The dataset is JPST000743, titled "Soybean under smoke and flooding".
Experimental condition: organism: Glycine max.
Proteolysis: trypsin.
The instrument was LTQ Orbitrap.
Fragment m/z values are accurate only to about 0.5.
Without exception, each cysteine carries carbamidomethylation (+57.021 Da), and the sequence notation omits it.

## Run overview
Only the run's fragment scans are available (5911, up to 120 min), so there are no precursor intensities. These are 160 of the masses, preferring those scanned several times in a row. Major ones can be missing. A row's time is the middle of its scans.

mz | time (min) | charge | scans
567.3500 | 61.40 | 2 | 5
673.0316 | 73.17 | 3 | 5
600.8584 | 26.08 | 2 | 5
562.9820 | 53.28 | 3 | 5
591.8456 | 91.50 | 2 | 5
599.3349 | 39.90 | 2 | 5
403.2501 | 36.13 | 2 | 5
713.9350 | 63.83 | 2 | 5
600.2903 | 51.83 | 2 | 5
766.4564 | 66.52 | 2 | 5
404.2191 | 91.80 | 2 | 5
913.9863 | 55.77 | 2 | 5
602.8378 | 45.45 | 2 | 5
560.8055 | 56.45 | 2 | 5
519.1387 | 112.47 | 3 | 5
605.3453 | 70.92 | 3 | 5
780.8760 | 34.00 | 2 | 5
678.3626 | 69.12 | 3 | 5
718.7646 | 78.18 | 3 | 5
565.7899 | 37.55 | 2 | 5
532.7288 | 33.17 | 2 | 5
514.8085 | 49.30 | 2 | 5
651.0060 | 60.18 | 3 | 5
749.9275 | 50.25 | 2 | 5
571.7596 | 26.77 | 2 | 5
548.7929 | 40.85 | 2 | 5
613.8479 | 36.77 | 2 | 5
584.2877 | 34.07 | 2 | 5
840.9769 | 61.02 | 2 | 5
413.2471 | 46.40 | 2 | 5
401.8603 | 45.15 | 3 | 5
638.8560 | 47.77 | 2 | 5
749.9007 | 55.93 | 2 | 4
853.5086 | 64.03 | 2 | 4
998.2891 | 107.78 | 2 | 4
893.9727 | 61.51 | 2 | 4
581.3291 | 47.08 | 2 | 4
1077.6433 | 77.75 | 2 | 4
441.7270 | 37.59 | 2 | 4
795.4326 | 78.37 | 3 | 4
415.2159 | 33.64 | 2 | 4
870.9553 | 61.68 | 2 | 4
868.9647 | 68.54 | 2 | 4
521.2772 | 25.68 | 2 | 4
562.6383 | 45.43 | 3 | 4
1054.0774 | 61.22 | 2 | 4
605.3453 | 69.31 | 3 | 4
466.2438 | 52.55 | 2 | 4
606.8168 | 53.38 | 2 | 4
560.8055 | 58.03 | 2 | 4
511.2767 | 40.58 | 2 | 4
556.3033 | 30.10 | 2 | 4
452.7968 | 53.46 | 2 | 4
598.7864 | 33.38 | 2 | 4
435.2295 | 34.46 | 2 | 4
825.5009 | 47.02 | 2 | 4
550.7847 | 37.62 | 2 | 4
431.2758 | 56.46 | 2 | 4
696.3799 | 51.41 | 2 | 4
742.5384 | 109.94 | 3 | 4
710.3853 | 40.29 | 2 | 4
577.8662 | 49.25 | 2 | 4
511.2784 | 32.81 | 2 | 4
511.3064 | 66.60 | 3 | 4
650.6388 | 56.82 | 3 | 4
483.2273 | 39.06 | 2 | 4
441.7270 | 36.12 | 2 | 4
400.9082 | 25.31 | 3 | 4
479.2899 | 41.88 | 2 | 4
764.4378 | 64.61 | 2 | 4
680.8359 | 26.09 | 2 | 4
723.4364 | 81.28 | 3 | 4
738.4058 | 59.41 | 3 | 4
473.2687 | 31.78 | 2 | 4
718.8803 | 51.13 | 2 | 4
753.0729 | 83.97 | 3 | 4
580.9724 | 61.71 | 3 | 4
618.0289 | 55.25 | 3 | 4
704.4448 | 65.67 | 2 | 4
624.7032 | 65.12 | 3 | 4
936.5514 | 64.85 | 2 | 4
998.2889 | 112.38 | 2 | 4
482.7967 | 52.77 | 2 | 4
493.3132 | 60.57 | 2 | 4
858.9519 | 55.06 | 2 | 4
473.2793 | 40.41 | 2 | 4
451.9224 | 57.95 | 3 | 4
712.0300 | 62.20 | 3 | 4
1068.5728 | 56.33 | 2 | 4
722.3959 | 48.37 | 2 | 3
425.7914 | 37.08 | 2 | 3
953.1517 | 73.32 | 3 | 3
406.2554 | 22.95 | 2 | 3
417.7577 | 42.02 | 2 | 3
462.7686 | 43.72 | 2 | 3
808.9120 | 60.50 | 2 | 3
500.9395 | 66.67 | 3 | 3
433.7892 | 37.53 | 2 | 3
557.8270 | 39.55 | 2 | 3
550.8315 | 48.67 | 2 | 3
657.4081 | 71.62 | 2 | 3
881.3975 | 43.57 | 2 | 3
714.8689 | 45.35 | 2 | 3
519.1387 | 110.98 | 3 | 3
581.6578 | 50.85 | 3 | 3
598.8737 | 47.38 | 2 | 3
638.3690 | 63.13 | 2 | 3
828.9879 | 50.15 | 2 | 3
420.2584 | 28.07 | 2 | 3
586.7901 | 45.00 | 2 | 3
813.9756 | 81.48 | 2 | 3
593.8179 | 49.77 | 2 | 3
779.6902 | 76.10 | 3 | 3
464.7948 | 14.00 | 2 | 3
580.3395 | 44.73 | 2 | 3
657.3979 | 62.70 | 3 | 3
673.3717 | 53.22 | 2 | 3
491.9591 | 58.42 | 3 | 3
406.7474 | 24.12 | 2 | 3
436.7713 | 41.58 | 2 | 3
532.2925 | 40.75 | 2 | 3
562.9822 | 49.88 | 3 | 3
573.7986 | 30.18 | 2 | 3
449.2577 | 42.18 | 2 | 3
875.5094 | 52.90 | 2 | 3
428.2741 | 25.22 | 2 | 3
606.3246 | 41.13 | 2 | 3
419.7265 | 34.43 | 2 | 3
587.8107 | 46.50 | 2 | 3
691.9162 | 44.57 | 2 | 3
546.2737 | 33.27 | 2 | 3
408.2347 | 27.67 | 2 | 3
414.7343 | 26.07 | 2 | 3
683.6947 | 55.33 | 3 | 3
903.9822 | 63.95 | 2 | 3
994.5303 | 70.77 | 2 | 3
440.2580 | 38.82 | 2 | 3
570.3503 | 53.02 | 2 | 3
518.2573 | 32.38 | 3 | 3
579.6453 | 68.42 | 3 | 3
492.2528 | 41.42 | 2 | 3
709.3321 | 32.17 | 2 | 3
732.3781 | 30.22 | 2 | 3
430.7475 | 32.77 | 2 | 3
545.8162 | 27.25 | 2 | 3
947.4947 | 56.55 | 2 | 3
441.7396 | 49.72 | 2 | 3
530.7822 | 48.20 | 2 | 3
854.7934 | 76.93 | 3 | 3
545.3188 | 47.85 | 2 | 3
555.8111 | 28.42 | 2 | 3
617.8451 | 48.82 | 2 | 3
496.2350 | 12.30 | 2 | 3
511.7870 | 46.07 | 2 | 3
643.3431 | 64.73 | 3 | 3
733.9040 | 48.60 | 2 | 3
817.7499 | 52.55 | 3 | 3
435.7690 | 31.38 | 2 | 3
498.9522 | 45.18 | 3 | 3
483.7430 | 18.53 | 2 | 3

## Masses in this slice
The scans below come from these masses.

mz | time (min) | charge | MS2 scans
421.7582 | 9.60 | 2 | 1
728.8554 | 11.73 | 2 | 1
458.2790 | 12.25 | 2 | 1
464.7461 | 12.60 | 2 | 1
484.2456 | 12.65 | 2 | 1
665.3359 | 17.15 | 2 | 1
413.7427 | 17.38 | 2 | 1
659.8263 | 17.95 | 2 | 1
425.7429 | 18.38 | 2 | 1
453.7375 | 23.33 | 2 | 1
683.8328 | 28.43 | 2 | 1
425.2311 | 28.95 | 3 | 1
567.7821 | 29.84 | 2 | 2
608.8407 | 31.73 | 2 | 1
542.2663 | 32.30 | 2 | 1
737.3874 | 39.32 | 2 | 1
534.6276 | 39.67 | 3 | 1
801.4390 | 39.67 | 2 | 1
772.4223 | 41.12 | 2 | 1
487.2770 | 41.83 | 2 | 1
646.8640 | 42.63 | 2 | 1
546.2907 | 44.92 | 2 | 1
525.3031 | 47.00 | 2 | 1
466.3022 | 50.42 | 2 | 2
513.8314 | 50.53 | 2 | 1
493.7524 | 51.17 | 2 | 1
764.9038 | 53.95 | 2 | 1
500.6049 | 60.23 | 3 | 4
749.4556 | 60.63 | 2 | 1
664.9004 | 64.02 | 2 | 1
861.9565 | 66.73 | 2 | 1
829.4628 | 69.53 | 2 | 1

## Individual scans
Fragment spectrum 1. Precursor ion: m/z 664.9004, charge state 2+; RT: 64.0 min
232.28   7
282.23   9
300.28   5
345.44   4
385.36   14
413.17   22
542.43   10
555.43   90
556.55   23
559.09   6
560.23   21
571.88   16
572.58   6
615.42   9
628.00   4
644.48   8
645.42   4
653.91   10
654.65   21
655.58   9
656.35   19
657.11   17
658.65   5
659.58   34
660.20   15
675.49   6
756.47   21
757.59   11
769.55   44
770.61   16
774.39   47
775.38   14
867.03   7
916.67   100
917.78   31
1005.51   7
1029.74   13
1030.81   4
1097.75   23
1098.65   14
Putative peptide: VSLIFDVPILGR, 99%
Fragment assignments: 232.28: y2; 345.44: y3; 555.43: y5; 654.65: y6; 769.55: y7; 916.67: y8; 1029.74: y9; 571.88: y10++; 615.42: y11++; 300.28: b3; 413.17: b4; 560.23: b5; 675.49: b6; 774.39: b7; 1097.75: b10; 282.23: b3-H2O; 542.43: b5-H2O; 756.47: b7-H2O; 385.36: a4 or y7++; 556.55: y5 isotope; 655.58: y6 isotope; 757.59: b7-H2O isotope; 770.61: y7 isotope; 775.38: b7 isotope; 917.78: y8 isotope; 1030.81: y9 isotope; 1098.65: b10 isotope

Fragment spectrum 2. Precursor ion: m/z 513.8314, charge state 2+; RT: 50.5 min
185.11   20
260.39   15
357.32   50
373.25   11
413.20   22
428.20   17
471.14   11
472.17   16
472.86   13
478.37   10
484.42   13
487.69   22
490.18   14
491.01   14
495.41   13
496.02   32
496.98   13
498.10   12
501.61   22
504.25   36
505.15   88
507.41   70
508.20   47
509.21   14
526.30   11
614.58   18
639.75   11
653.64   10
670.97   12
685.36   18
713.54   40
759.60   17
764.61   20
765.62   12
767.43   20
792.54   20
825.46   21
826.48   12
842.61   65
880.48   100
Putative peptide: ALEVIQLLK, 99%
Fragment assignments: 260.39: y2; 373.25: y3; 501.61: y4; 614.58: y5; 713.54: y6; 357.32: y6++; 842.61: y7; 478.37: y8++; 185.11: b2; 413.20: b4; 526.30: b5; 767.43: b7; 880.48: b8; 484.42: y4-NH3; 825.46: y7-NH3; 505.15: prec-H2O++; 826.48: y7-NH3 isotope

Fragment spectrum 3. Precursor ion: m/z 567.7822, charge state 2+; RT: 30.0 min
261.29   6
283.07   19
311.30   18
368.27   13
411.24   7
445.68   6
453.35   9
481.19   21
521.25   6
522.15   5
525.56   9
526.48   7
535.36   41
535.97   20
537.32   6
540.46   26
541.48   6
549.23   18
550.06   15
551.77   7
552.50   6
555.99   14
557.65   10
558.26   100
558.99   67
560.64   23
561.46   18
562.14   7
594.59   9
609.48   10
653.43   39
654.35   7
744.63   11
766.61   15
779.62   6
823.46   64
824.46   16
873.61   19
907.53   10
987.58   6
Putative peptide: M[Oxidation]YGLIETYK picked at isotope +1, 99%
Fragment assignments: 411.24: y3; 540.46: y4; 653.43: y5; 766.61: y6; 823.46: y7; 311.30: b2; 368.27: b3; 481.19: b4; 594.59: b5; 987.58: b8; 283.07: a2; 453.35: a4; 558.26: prec-H2O++; 541.48: y4 isotope; 654.35: y5 isotope

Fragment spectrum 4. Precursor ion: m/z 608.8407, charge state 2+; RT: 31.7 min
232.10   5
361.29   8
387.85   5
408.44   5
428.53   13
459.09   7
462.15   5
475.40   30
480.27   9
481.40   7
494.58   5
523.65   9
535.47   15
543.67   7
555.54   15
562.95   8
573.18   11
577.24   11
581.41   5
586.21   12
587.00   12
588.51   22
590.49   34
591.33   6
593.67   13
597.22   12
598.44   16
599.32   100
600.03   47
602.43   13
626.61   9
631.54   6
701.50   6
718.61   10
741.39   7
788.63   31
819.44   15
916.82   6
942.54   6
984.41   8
Putative peptide: IGEQSLINSVR picked at isotope +1, 99%
Fragment assignments: 361.29: y3; 475.40: y4; 588.51: y5; 701.50: y6; 788.63: y7; 459.09: y8++; 523.65: y9++; 942.54: b9; 599.32: prec-H2O++

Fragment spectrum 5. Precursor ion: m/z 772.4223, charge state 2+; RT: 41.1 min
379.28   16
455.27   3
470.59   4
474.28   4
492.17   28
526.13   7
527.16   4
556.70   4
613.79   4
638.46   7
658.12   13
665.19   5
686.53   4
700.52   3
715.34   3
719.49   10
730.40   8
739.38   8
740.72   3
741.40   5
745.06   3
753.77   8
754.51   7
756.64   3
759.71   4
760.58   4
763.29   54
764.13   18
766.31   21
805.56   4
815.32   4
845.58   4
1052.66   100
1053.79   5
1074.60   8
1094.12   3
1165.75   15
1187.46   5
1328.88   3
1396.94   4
Putative peptide: NTYLPSETPAPLLK, 99%
Fragment assignments: 470.59: y4; 638.46: y6; 739.38: y7; 1052.66: y10; 1165.75: y11; 1328.88: y12; 665.19: y12++; 379.28: b3; 492.17: b4; 805.56: b7; 1074.60: b10; 474.28: b4-H2O; 658.12: b6-H2O; 763.29: prec-H2O++; 1053.79: y10 isotope

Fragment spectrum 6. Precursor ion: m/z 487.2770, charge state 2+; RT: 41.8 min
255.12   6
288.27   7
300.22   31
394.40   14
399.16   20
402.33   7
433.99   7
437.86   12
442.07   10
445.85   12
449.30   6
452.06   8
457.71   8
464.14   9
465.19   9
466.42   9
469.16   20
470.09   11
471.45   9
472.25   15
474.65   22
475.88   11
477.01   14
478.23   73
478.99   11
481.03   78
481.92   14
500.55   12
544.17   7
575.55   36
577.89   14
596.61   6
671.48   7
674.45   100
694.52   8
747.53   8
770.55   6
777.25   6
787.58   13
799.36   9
Putative peptide: DAIVTWIR, 99%
Fragment assignments: 288.27: y2; 575.55: y4; 674.45: y5; 787.58: y6; 394.40: y6++; 300.22: b3; 399.16: b4; 799.36: b7; 770.55: y6-NH3; 478.23: prec-H2O++

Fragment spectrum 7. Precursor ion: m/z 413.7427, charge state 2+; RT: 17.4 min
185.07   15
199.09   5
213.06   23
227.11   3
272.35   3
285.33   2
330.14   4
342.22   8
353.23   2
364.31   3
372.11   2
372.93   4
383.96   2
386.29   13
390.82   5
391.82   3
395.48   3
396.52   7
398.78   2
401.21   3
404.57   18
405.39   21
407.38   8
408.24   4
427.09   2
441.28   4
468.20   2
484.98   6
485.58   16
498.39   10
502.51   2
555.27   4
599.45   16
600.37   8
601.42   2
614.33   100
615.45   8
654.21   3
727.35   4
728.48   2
Putative peptide: VLEVNPR, 99%
Fragment assignments: 272.35: y2; 386.29: y3; 485.58: y4; 614.33: y5; 727.35: y6; 364.31: y6++; 213.06: b2; 342.22: b3; 441.28: b4; 555.27: b5; 185.07: a2; 404.57: prec-H2O++; 615.45: y5 isotope; 728.48: y6 isotope

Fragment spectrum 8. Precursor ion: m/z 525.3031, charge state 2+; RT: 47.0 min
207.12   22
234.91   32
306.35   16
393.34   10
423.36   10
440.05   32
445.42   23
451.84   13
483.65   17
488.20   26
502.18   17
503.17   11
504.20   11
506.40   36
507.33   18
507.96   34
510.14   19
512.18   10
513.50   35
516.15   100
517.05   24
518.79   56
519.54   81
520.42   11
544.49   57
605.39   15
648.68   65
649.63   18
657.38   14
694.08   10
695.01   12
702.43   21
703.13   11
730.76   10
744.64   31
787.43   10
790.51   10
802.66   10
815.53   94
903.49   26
Putative peptide: SFASIVNALK, 99%
Fragment assignments: 445.42: y4; 544.49: y5; 657.38: y6; 744.64: y7; 815.53: y8; 306.35: b3; 393.34: b4; 506.40: b5; 605.39: b6; 790.51: b8; 903.49: b9; 702.43: b7-NH3; 207.12: a2; 516.15: prec-H2O++

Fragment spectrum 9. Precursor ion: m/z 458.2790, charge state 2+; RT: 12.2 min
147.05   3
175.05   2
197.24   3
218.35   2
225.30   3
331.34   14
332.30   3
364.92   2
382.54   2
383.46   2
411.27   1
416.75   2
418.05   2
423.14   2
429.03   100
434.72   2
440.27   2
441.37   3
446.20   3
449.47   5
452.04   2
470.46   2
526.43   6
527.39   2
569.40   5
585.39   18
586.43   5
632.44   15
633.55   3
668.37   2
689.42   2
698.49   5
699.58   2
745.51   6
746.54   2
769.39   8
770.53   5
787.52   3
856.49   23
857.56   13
Putative peptide: GLISVDLAK, 45% or GLLSVDLAK, 45%
The sequence fits with Ile and with Leu.
Fragment assignments (top candidate): 147.05: y1; 331.34: y3; 446.20: y4; 632.44: y6; 745.51: y7; 585.39: b6; 698.49: b7; 769.39: b8; 449.47: prec-H2O++; 586.43: b6 isotope; 633.55: y6 isotope; 699.58: b7 isotope; 746.54: y7 isotope; 770.53: b8 isotope

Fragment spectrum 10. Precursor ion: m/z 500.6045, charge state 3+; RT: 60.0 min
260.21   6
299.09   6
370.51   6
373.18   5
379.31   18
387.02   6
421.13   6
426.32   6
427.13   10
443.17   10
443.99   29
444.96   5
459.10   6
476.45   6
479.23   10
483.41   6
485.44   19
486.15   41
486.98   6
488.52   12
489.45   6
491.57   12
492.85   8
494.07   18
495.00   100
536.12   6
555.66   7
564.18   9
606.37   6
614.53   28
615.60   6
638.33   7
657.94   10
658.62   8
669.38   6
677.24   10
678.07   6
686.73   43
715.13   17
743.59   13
Putative peptide: KEEEVAAEAPTVVK, 55%
Fragment assignments: 614.53: y6; 743.59: y7; 686.73: y13++; 379.31: b7++; 479.23: b9++; 658.62: a6; 495.00: prec-H2O+++

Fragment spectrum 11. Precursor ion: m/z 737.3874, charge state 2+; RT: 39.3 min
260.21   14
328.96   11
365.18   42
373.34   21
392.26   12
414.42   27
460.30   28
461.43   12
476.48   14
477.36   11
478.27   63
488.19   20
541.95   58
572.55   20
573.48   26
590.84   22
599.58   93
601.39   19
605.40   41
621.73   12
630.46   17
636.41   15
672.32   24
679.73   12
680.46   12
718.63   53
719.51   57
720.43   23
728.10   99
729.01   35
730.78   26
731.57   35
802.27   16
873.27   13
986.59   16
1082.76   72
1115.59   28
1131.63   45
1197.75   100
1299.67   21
Putative peptide: LYDPNQAALEALR, 98%
Fragment assignments: 488.19: y4; 601.39: y5; 672.32: y6; 1082.76: y10; 541.95: y10++; 1197.75: y11; 599.58: y11++; 392.26: b3; 731.57: b6; 802.27: b7; 873.27: b8; 986.59: b9; 1115.59: b10; 1299.67: b12; 728.10: prec-H2O++

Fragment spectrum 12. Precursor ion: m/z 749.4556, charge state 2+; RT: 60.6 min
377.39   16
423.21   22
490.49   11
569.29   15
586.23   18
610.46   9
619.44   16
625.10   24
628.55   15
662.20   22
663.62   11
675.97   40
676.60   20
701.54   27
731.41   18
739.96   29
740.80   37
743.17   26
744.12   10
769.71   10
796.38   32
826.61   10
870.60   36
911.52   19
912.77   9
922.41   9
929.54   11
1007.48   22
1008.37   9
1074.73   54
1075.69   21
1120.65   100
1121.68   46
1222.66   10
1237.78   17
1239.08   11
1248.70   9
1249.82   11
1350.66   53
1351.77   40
Putative peptide: WLQSITSLPILVK, 90%
Fragment assignments: 569.29: y5; 769.71: y7; 870.60: y8; 628.55: b5; 929.54: b8; 610.46: b5-H2O; 911.52: b8-H2O; 740.80: prec-H2O++

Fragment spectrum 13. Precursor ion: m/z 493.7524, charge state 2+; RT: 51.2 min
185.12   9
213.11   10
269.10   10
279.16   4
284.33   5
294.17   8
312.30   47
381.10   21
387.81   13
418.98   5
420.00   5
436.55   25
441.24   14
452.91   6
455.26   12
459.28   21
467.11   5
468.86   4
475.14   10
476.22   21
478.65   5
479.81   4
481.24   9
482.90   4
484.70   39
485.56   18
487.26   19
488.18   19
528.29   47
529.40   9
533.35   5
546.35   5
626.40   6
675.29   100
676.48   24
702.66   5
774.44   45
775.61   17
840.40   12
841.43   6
Putative peptide: DPVFSFFK, 99%
Fragment assignments: 441.24: y3; 528.29: y4; 675.29: y5; 774.44: y6; 387.81: y6++; 436.55: y7++; 213.11: b2; 312.30: b3; 459.28: b4; 546.35: b5; 840.40: b7; 185.12: a2; 294.17: y2 or b3-H2O; 484.70: prec-H2O++; 529.40: y4 isotope; 676.48: y5 isotope; 775.61: y6 isotope; 841.43: b7 isotope

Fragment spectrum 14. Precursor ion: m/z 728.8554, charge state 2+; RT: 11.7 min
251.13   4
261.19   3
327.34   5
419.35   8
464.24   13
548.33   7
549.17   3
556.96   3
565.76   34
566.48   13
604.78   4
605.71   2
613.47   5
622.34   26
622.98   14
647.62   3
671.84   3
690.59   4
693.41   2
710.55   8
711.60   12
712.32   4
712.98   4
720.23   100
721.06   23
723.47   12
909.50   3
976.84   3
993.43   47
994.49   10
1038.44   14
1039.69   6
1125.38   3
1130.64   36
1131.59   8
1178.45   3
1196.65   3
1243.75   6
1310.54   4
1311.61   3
Putative peptide: NVIHGSDSVESANK, 99%
Fragment assignments: 261.19: y2; 419.35: y4; 548.33: y5; 647.62: y6; 993.43: y10; 1130.64: y11; 565.76: y11++; 1243.75: y12; 622.34: y12++; 671.84: y13++; 327.34: b3; 464.24: b4; 723.47: b7; 909.50: b9; 1038.44: b10; 1196.65: b12; 1310.54: b13; 556.96: y11-H2O++; 613.47: y12-H2O++; 1178.45: b12-H2O; 720.23: prec-H2O++; 549.17: y5 isotope; 994.49: y10 isotope; 1131.59: y11 isotope; 1311.61: b13 isotope

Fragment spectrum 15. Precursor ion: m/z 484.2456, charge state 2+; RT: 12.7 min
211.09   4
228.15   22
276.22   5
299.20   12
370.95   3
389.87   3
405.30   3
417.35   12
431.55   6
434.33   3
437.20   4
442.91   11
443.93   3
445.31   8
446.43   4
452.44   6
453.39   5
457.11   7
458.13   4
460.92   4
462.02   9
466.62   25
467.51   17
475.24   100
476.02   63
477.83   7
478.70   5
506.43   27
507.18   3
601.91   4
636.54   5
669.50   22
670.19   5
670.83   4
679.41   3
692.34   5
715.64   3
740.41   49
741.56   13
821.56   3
Putative peptide: LNAYTETR, 99%
Fragment assignments: 276.22: y2; 405.30: y3; 506.43: y4; 669.50: y5; 740.41: y6; 228.15: b2; 299.20: b3; 692.34: b6; 211.09: b2-NH3; 445.31: b4-NH3; 475.24: prec-H2O++; 741.56: y6 isotope

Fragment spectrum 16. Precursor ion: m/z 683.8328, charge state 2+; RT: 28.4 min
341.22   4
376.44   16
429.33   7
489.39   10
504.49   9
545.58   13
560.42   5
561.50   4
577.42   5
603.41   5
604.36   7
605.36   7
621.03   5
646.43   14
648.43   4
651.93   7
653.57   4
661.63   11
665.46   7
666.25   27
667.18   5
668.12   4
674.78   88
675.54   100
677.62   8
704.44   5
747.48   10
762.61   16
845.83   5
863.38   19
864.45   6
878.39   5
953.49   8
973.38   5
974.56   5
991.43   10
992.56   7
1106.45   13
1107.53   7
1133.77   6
Putative peptide: LFNETSDALGGSR, 99%
Fragment assignments: 376.44: y4; 489.39: y5; 560.42: y6; 762.61: y8; 863.38: y9; 1106.45: y11; 504.49: b4; 605.36: b5; 878.39: b8; 991.43: b9; 577.42: a5; 674.78: prec-H2O++; 864.45: y9 isotope; 1107.53: y11 isotope

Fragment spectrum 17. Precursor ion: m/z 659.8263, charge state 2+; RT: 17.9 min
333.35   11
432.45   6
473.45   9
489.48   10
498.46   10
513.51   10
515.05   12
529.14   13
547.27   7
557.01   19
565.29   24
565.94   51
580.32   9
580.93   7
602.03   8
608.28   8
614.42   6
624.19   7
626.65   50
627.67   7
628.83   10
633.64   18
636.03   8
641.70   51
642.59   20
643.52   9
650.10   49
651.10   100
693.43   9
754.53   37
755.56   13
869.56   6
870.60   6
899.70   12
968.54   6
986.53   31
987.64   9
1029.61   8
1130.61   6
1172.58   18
Putative peptide: STTCDKPPVWK, 99%
Fragment assignments: 333.35: y2; 432.45: y3; 626.65: y5; 754.53: y6; 869.56: y7; 1029.61: y8; 1130.61: y9; 565.94: y9++; 565.29: b5; 693.43: b6; 986.53: b9; 1172.58: b10; 557.01: y9-H2O++; 547.27: b5-H2O; 968.54: b9-H2O; 651.10: prec-H2O++; 627.67: y5 isotope; 755.56: y6 isotope; 987.64: b9 isotope

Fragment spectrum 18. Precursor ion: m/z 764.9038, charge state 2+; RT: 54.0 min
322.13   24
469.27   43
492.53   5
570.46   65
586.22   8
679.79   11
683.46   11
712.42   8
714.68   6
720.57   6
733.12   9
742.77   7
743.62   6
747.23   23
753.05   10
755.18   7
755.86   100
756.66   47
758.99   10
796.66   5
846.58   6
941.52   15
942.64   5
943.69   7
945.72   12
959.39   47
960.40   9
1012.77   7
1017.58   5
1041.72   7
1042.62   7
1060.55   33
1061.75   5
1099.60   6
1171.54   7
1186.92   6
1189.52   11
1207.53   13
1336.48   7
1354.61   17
Putative peptide: AVATSSSELLTFFR, 99%
Fragment assignments: 322.13: y2; 469.27: y3; 570.46: y4; 683.46: y5; 796.66: y6; 1099.60: y9; 679.79: y12++; 733.12: b8; 846.58: b9; 959.39: b10; 1060.55: b11; 1207.53: b12; 1354.61: b13; 586.22: b7-H2O; 941.52: b10-H2O; 1042.62: b11-H2O; 1189.52: b12-H2O; 1336.48: b13-H2O; 755.86: prec-H2O++; 942.64: b10-H2O isotope; 960.40: b10 isotope; 1061.75: b11 isotope

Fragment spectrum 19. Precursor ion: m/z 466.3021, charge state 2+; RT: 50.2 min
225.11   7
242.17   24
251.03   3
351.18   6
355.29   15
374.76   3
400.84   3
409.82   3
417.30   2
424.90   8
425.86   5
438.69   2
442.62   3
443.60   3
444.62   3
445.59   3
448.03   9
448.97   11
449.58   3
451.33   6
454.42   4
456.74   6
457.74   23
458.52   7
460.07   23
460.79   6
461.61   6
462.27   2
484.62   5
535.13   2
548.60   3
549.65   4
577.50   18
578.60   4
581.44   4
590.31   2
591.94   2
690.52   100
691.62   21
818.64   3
Putative peptide: LQLILFGK, 98%
Fragment assignments: 351.18: y3; 577.50: y5; 690.52: y6; 818.64: y7; 409.82: y7++; 242.17: b2; 355.29: b3; 581.44: b5; 225.11: b2-NH3; 451.33: b4-NH3; 578.60: y5 isotope; 691.62: y6 isotope

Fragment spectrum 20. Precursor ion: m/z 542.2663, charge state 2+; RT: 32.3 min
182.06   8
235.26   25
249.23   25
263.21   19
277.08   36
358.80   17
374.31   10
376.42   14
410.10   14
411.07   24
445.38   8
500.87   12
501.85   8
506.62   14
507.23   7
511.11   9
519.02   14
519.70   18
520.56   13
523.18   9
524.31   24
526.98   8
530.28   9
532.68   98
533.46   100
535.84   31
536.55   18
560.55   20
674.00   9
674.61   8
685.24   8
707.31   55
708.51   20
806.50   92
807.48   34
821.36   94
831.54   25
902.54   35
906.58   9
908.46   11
Putative peptide: YVFGGHVAAY, 98%
Fragment assignments: 182.06: y1; 560.55: y5; 674.61: y7; 821.36: y8; 263.21: b2; 410.10: b3; 524.31: b5; 831.54: b8; 902.54: b9; 507.23: b5-NH3; 235.26: a2 or y2-H2O; 533.46: prec-H2O++

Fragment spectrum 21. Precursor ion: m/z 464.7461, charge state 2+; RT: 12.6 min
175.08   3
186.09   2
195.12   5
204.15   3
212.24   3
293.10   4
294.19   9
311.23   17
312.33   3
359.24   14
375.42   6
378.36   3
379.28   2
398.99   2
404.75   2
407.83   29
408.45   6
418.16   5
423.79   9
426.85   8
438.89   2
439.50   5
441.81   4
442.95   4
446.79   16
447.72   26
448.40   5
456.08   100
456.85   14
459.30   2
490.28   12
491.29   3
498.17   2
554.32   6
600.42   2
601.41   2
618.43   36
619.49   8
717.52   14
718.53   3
Putative peptide: NPVQDTVR, 99%
Fragment assignments: 175.08: y1; 375.42: y3; 490.28: y4; 618.43: y5; 717.52: y6; 359.24: y6++; 407.83: y7++; 212.24: b2; 311.23: b3; 554.32: b5; 600.42: y5-H2O; 195.12: b2-NH3; 294.19: b3-NH3; 456.08: prec-H2O++; 491.29: y4 isotope; 619.49: y5 isotope; 718.53: y6 isotope

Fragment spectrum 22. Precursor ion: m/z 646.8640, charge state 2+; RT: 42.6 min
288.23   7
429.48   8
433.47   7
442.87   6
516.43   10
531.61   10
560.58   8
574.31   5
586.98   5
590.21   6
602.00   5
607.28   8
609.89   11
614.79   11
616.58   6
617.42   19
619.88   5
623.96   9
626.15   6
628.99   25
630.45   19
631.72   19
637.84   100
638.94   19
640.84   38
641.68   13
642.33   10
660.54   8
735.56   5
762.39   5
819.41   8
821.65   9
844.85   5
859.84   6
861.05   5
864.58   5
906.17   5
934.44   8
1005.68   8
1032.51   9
Putative peptide: IFSTALEGSVLR, 99%
Fragment assignments: 288.23: y2; 531.61: y5; 660.54: y6; 1032.51: y10; 762.39: b7; 819.41: b8; 1005.68: b10; 642.33: y6-H2O; 637.84: prec-H2O++

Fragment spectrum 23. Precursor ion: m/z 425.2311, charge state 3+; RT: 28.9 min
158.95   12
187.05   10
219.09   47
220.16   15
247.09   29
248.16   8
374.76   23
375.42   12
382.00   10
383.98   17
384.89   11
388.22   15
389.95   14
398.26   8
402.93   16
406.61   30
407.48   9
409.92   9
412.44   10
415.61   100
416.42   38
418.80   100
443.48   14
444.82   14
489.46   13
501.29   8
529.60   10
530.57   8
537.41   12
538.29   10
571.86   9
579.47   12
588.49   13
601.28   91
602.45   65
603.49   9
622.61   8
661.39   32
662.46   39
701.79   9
Putative peptide: no confident match

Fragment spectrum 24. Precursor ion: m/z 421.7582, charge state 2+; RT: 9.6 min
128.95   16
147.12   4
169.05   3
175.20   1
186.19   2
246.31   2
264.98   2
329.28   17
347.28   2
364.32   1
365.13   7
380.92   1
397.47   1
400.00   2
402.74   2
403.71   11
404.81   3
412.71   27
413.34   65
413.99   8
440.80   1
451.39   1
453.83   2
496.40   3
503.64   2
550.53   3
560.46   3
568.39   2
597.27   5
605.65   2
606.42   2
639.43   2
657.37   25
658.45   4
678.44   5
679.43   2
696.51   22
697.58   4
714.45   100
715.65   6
Putative peptide: KGPGGVTVK, 99%
Fragment assignments: 147.12: y1; 347.28: y3; 560.46: y6; 657.37: y7; 714.45: y8; 186.19: b2; 496.40: b6; 597.27: b7; 696.51: b8; 169.05: b2-NH3; 678.44: b8-H2O; 329.28: y3-H2O or y7++; 412.71: prec-H2O++; 658.45: y7 isotope

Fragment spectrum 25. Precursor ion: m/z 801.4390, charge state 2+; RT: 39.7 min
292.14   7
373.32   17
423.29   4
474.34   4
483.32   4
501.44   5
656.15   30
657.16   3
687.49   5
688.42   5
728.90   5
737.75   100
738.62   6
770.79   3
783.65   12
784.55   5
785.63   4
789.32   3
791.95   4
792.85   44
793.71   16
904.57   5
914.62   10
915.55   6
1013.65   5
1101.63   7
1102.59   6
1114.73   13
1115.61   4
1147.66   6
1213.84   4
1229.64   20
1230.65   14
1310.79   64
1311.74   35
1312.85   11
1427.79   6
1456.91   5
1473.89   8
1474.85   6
Putative peptide: KYPVTVNLWQPEK, 99%
Fragment assignments: 373.32: y3; 501.44: y4; 687.49: y5; 914.62: y7; 1013.65: y8; 1114.73: y9; 1213.84: y10; 1310.79: y11; 656.15: y11++; 1473.89: y12; 737.75: y12++; 292.14: b2; 688.42: b6; 1101.63: b9; 1229.64: b10; 483.32: y4-H2O; 1456.91: y12-NH3; 1427.79: a12; 792.85: prec-H2O++; 1115.61: y9 isotope; 1230.65: b10 isotope; 1311.74: y11 isotope; 1474.85: y12 isotope

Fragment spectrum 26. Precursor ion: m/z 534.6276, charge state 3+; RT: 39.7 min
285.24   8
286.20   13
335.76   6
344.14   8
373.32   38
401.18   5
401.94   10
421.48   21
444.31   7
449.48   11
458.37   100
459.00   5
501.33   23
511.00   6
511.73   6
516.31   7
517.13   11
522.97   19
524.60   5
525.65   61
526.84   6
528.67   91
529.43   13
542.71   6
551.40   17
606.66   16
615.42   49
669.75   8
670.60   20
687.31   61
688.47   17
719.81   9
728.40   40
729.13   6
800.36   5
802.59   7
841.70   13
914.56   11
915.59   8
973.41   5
Same neutral mass as scan 25, at another charge and at about the same time. Shared peaks include scan 25's y3, y4, y5 and y7.
Putative peptide: KYPVTVNLWQPEK, 99%
Fragment assignments: 373.32: y3; 501.33: y4; 687.31: y5; 800.36: y6; 914.56: y7; 802.59: b7; 401.94: b7++; 915.59: b8; 551.40: b9++; 615.42: b10++; 728.40: b12++; 449.48: b8-H2O++ or y7-NH3++; 528.67: prec-H2O+++

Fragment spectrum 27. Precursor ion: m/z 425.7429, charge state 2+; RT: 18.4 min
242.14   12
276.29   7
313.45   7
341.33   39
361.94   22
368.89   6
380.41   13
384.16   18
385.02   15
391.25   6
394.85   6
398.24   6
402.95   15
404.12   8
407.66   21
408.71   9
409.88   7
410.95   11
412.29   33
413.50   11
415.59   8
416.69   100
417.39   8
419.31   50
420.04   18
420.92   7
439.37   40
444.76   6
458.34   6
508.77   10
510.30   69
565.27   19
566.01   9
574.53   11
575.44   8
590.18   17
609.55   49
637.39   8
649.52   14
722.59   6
Putative peptide: GAIVAYTR, 99%
Fragment assignments: 276.29: y2; 439.37: y3; 510.30: y4; 609.55: y5; 722.59: y6; 361.94: y6++; 242.14: b3; 341.33: b4; 412.29: b5; 416.69: prec-H2O++

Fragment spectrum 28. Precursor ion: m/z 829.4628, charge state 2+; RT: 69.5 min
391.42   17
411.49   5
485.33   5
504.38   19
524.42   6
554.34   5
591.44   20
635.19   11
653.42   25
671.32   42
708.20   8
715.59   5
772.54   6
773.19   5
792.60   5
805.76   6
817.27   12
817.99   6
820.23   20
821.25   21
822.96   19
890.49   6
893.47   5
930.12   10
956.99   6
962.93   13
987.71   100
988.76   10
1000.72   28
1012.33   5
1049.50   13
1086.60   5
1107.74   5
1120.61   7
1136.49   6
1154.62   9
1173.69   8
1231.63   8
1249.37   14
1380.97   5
Putative peptide: ELLESVPWLSLPFK, 99%
Fragment assignments: 391.42: y3; 504.38: y4; 591.44: y5; 890.49: y7; 987.71: y8; 1086.60: y9; 1173.69: y10; 485.33: b4; 671.32: b6; 1154.62: b10; 554.34: b5-H2O; 653.42: b6-H2O; 1049.50: b9-H2O; 988.76: y8 isotope

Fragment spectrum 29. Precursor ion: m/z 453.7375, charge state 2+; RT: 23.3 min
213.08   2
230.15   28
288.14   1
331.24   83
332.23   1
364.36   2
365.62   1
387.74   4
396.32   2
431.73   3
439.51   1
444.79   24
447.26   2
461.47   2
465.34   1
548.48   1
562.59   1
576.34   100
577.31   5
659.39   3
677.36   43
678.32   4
Putative peptide: DPHLITPN, 99%
Fragment assignments: 230.15: y2; 331.24: y3; 396.32: y7++; 576.34: b5; 677.36: b6; 659.39: b6-H2O; 444.79: prec-H2O++; 577.31: b5 isotope; 678.32: b6 isotope

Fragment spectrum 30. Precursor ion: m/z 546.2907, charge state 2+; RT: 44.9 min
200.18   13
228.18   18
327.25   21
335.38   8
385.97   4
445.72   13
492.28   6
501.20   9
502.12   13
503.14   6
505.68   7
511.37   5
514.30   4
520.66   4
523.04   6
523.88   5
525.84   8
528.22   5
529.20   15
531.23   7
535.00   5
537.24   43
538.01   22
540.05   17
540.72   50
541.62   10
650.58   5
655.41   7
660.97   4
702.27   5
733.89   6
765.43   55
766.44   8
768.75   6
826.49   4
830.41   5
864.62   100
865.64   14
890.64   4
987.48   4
Putative peptide: NLVDFLQDK, 90%
Fragment assignments: 765.43: y6; 864.62: y7; 228.18: b2; 327.25: b3; 830.41: b7; 200.18: a2; 537.24: prec-H2O++; 766.44: y6 isotope; 865.64: y7 isotope

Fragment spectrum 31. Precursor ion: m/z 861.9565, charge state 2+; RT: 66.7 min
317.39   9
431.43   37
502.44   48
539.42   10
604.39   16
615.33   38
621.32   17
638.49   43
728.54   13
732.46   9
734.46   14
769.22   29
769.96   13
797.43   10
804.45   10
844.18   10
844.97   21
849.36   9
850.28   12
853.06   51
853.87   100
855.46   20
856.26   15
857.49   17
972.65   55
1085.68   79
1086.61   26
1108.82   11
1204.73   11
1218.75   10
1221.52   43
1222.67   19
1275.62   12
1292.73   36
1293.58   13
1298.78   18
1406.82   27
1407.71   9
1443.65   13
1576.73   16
Putative peptide: FYNNVIDEILANGLK, 99%
Fragment assignments: 317.39: y3; 431.43: y4; 502.44: y5; 615.33: y6; 728.54: y7; 857.49: y8; 972.65: y9; 1085.68: y10; 1298.78: y12; 539.42: b4; 638.49: b5; 1108.82: b9; 1221.52: b10; 1292.73: b11; 1406.82: b12; 1576.73: b14; 621.32: b5-NH3; 734.46: b6-NH3; 849.36: b7-NH3; 1204.73: b10-NH3; 1275.62: b11-NH3; 853.06: prec-H2O++; 853.87: prec-NH3++; 1086.61: y10 isotope; 1222.67: b10 isotope; 1293.58: b11 isotope; 1407.71: b12 isotope

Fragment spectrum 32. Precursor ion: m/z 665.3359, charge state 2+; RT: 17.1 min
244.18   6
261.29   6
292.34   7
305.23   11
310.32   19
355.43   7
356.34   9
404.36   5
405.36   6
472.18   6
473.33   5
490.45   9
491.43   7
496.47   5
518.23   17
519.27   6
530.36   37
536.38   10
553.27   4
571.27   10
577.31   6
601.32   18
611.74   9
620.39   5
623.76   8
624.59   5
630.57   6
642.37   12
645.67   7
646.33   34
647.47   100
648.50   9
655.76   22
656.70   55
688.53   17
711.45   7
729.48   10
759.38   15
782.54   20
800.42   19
Putative peptide: TVAEAVASAPDNGK, 90%
Fragment assignments: 530.36: y5; 601.32: y6; 759.38: y8; 472.18: b5; 571.27: b6; 642.37: b7; 729.48: b8; 800.42: b9; 553.27: b6-H2O; 711.45: b8-H2O; 244.18: a3; 656.70: prec-H2O++

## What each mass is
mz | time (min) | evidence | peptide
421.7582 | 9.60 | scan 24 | KGPGGVTVK
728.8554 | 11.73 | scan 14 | NVIHGSDSVESANK
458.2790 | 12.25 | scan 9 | GLISVDLAK (I or L uncertain)
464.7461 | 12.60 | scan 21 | NPVQDTVR
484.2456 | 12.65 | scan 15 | LNAYTETR
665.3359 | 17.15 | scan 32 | TVAEAVASAPDNGK
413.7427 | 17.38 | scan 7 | VLEVNPR
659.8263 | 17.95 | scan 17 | STTCDKPPVWK
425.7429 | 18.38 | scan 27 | GAIVAYTR
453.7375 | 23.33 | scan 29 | DPHLITPN
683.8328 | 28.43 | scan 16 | LFNETSDALGGSR
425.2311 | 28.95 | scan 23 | not assigned
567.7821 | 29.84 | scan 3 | M[Oxidation]YGLIETYK picked at isotope +1
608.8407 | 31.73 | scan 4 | IGEQSLINSVR picked at isotope +1
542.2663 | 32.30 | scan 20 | YVFGGHVAAY
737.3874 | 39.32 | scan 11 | LYDPNQAALEALR
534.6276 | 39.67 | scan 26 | KYPVTVNLWQPEK
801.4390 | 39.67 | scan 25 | KYPVTVNLWQPEK
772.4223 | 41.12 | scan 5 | NTYLPSETPAPLLK
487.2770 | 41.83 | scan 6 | DAIVTWIR
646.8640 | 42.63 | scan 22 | IFSTALEGSVLR
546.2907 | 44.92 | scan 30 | NLVDFLQDK
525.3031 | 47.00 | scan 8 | SFASIVNALK
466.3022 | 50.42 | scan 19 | LQLILFGK
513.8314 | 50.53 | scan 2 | ALEVIQLLK
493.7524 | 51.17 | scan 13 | DPVFSFFK
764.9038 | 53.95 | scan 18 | AVATSSSELLTFFR
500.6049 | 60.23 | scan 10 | KEEEVAAEAPTVVK (uncertain)
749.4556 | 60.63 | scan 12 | WLQSITSLPILVK
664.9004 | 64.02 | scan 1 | VSLIFDVPILGR
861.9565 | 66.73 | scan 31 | FYNNVIDEILANGLK
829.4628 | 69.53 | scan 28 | ELLESVPWLSLPFK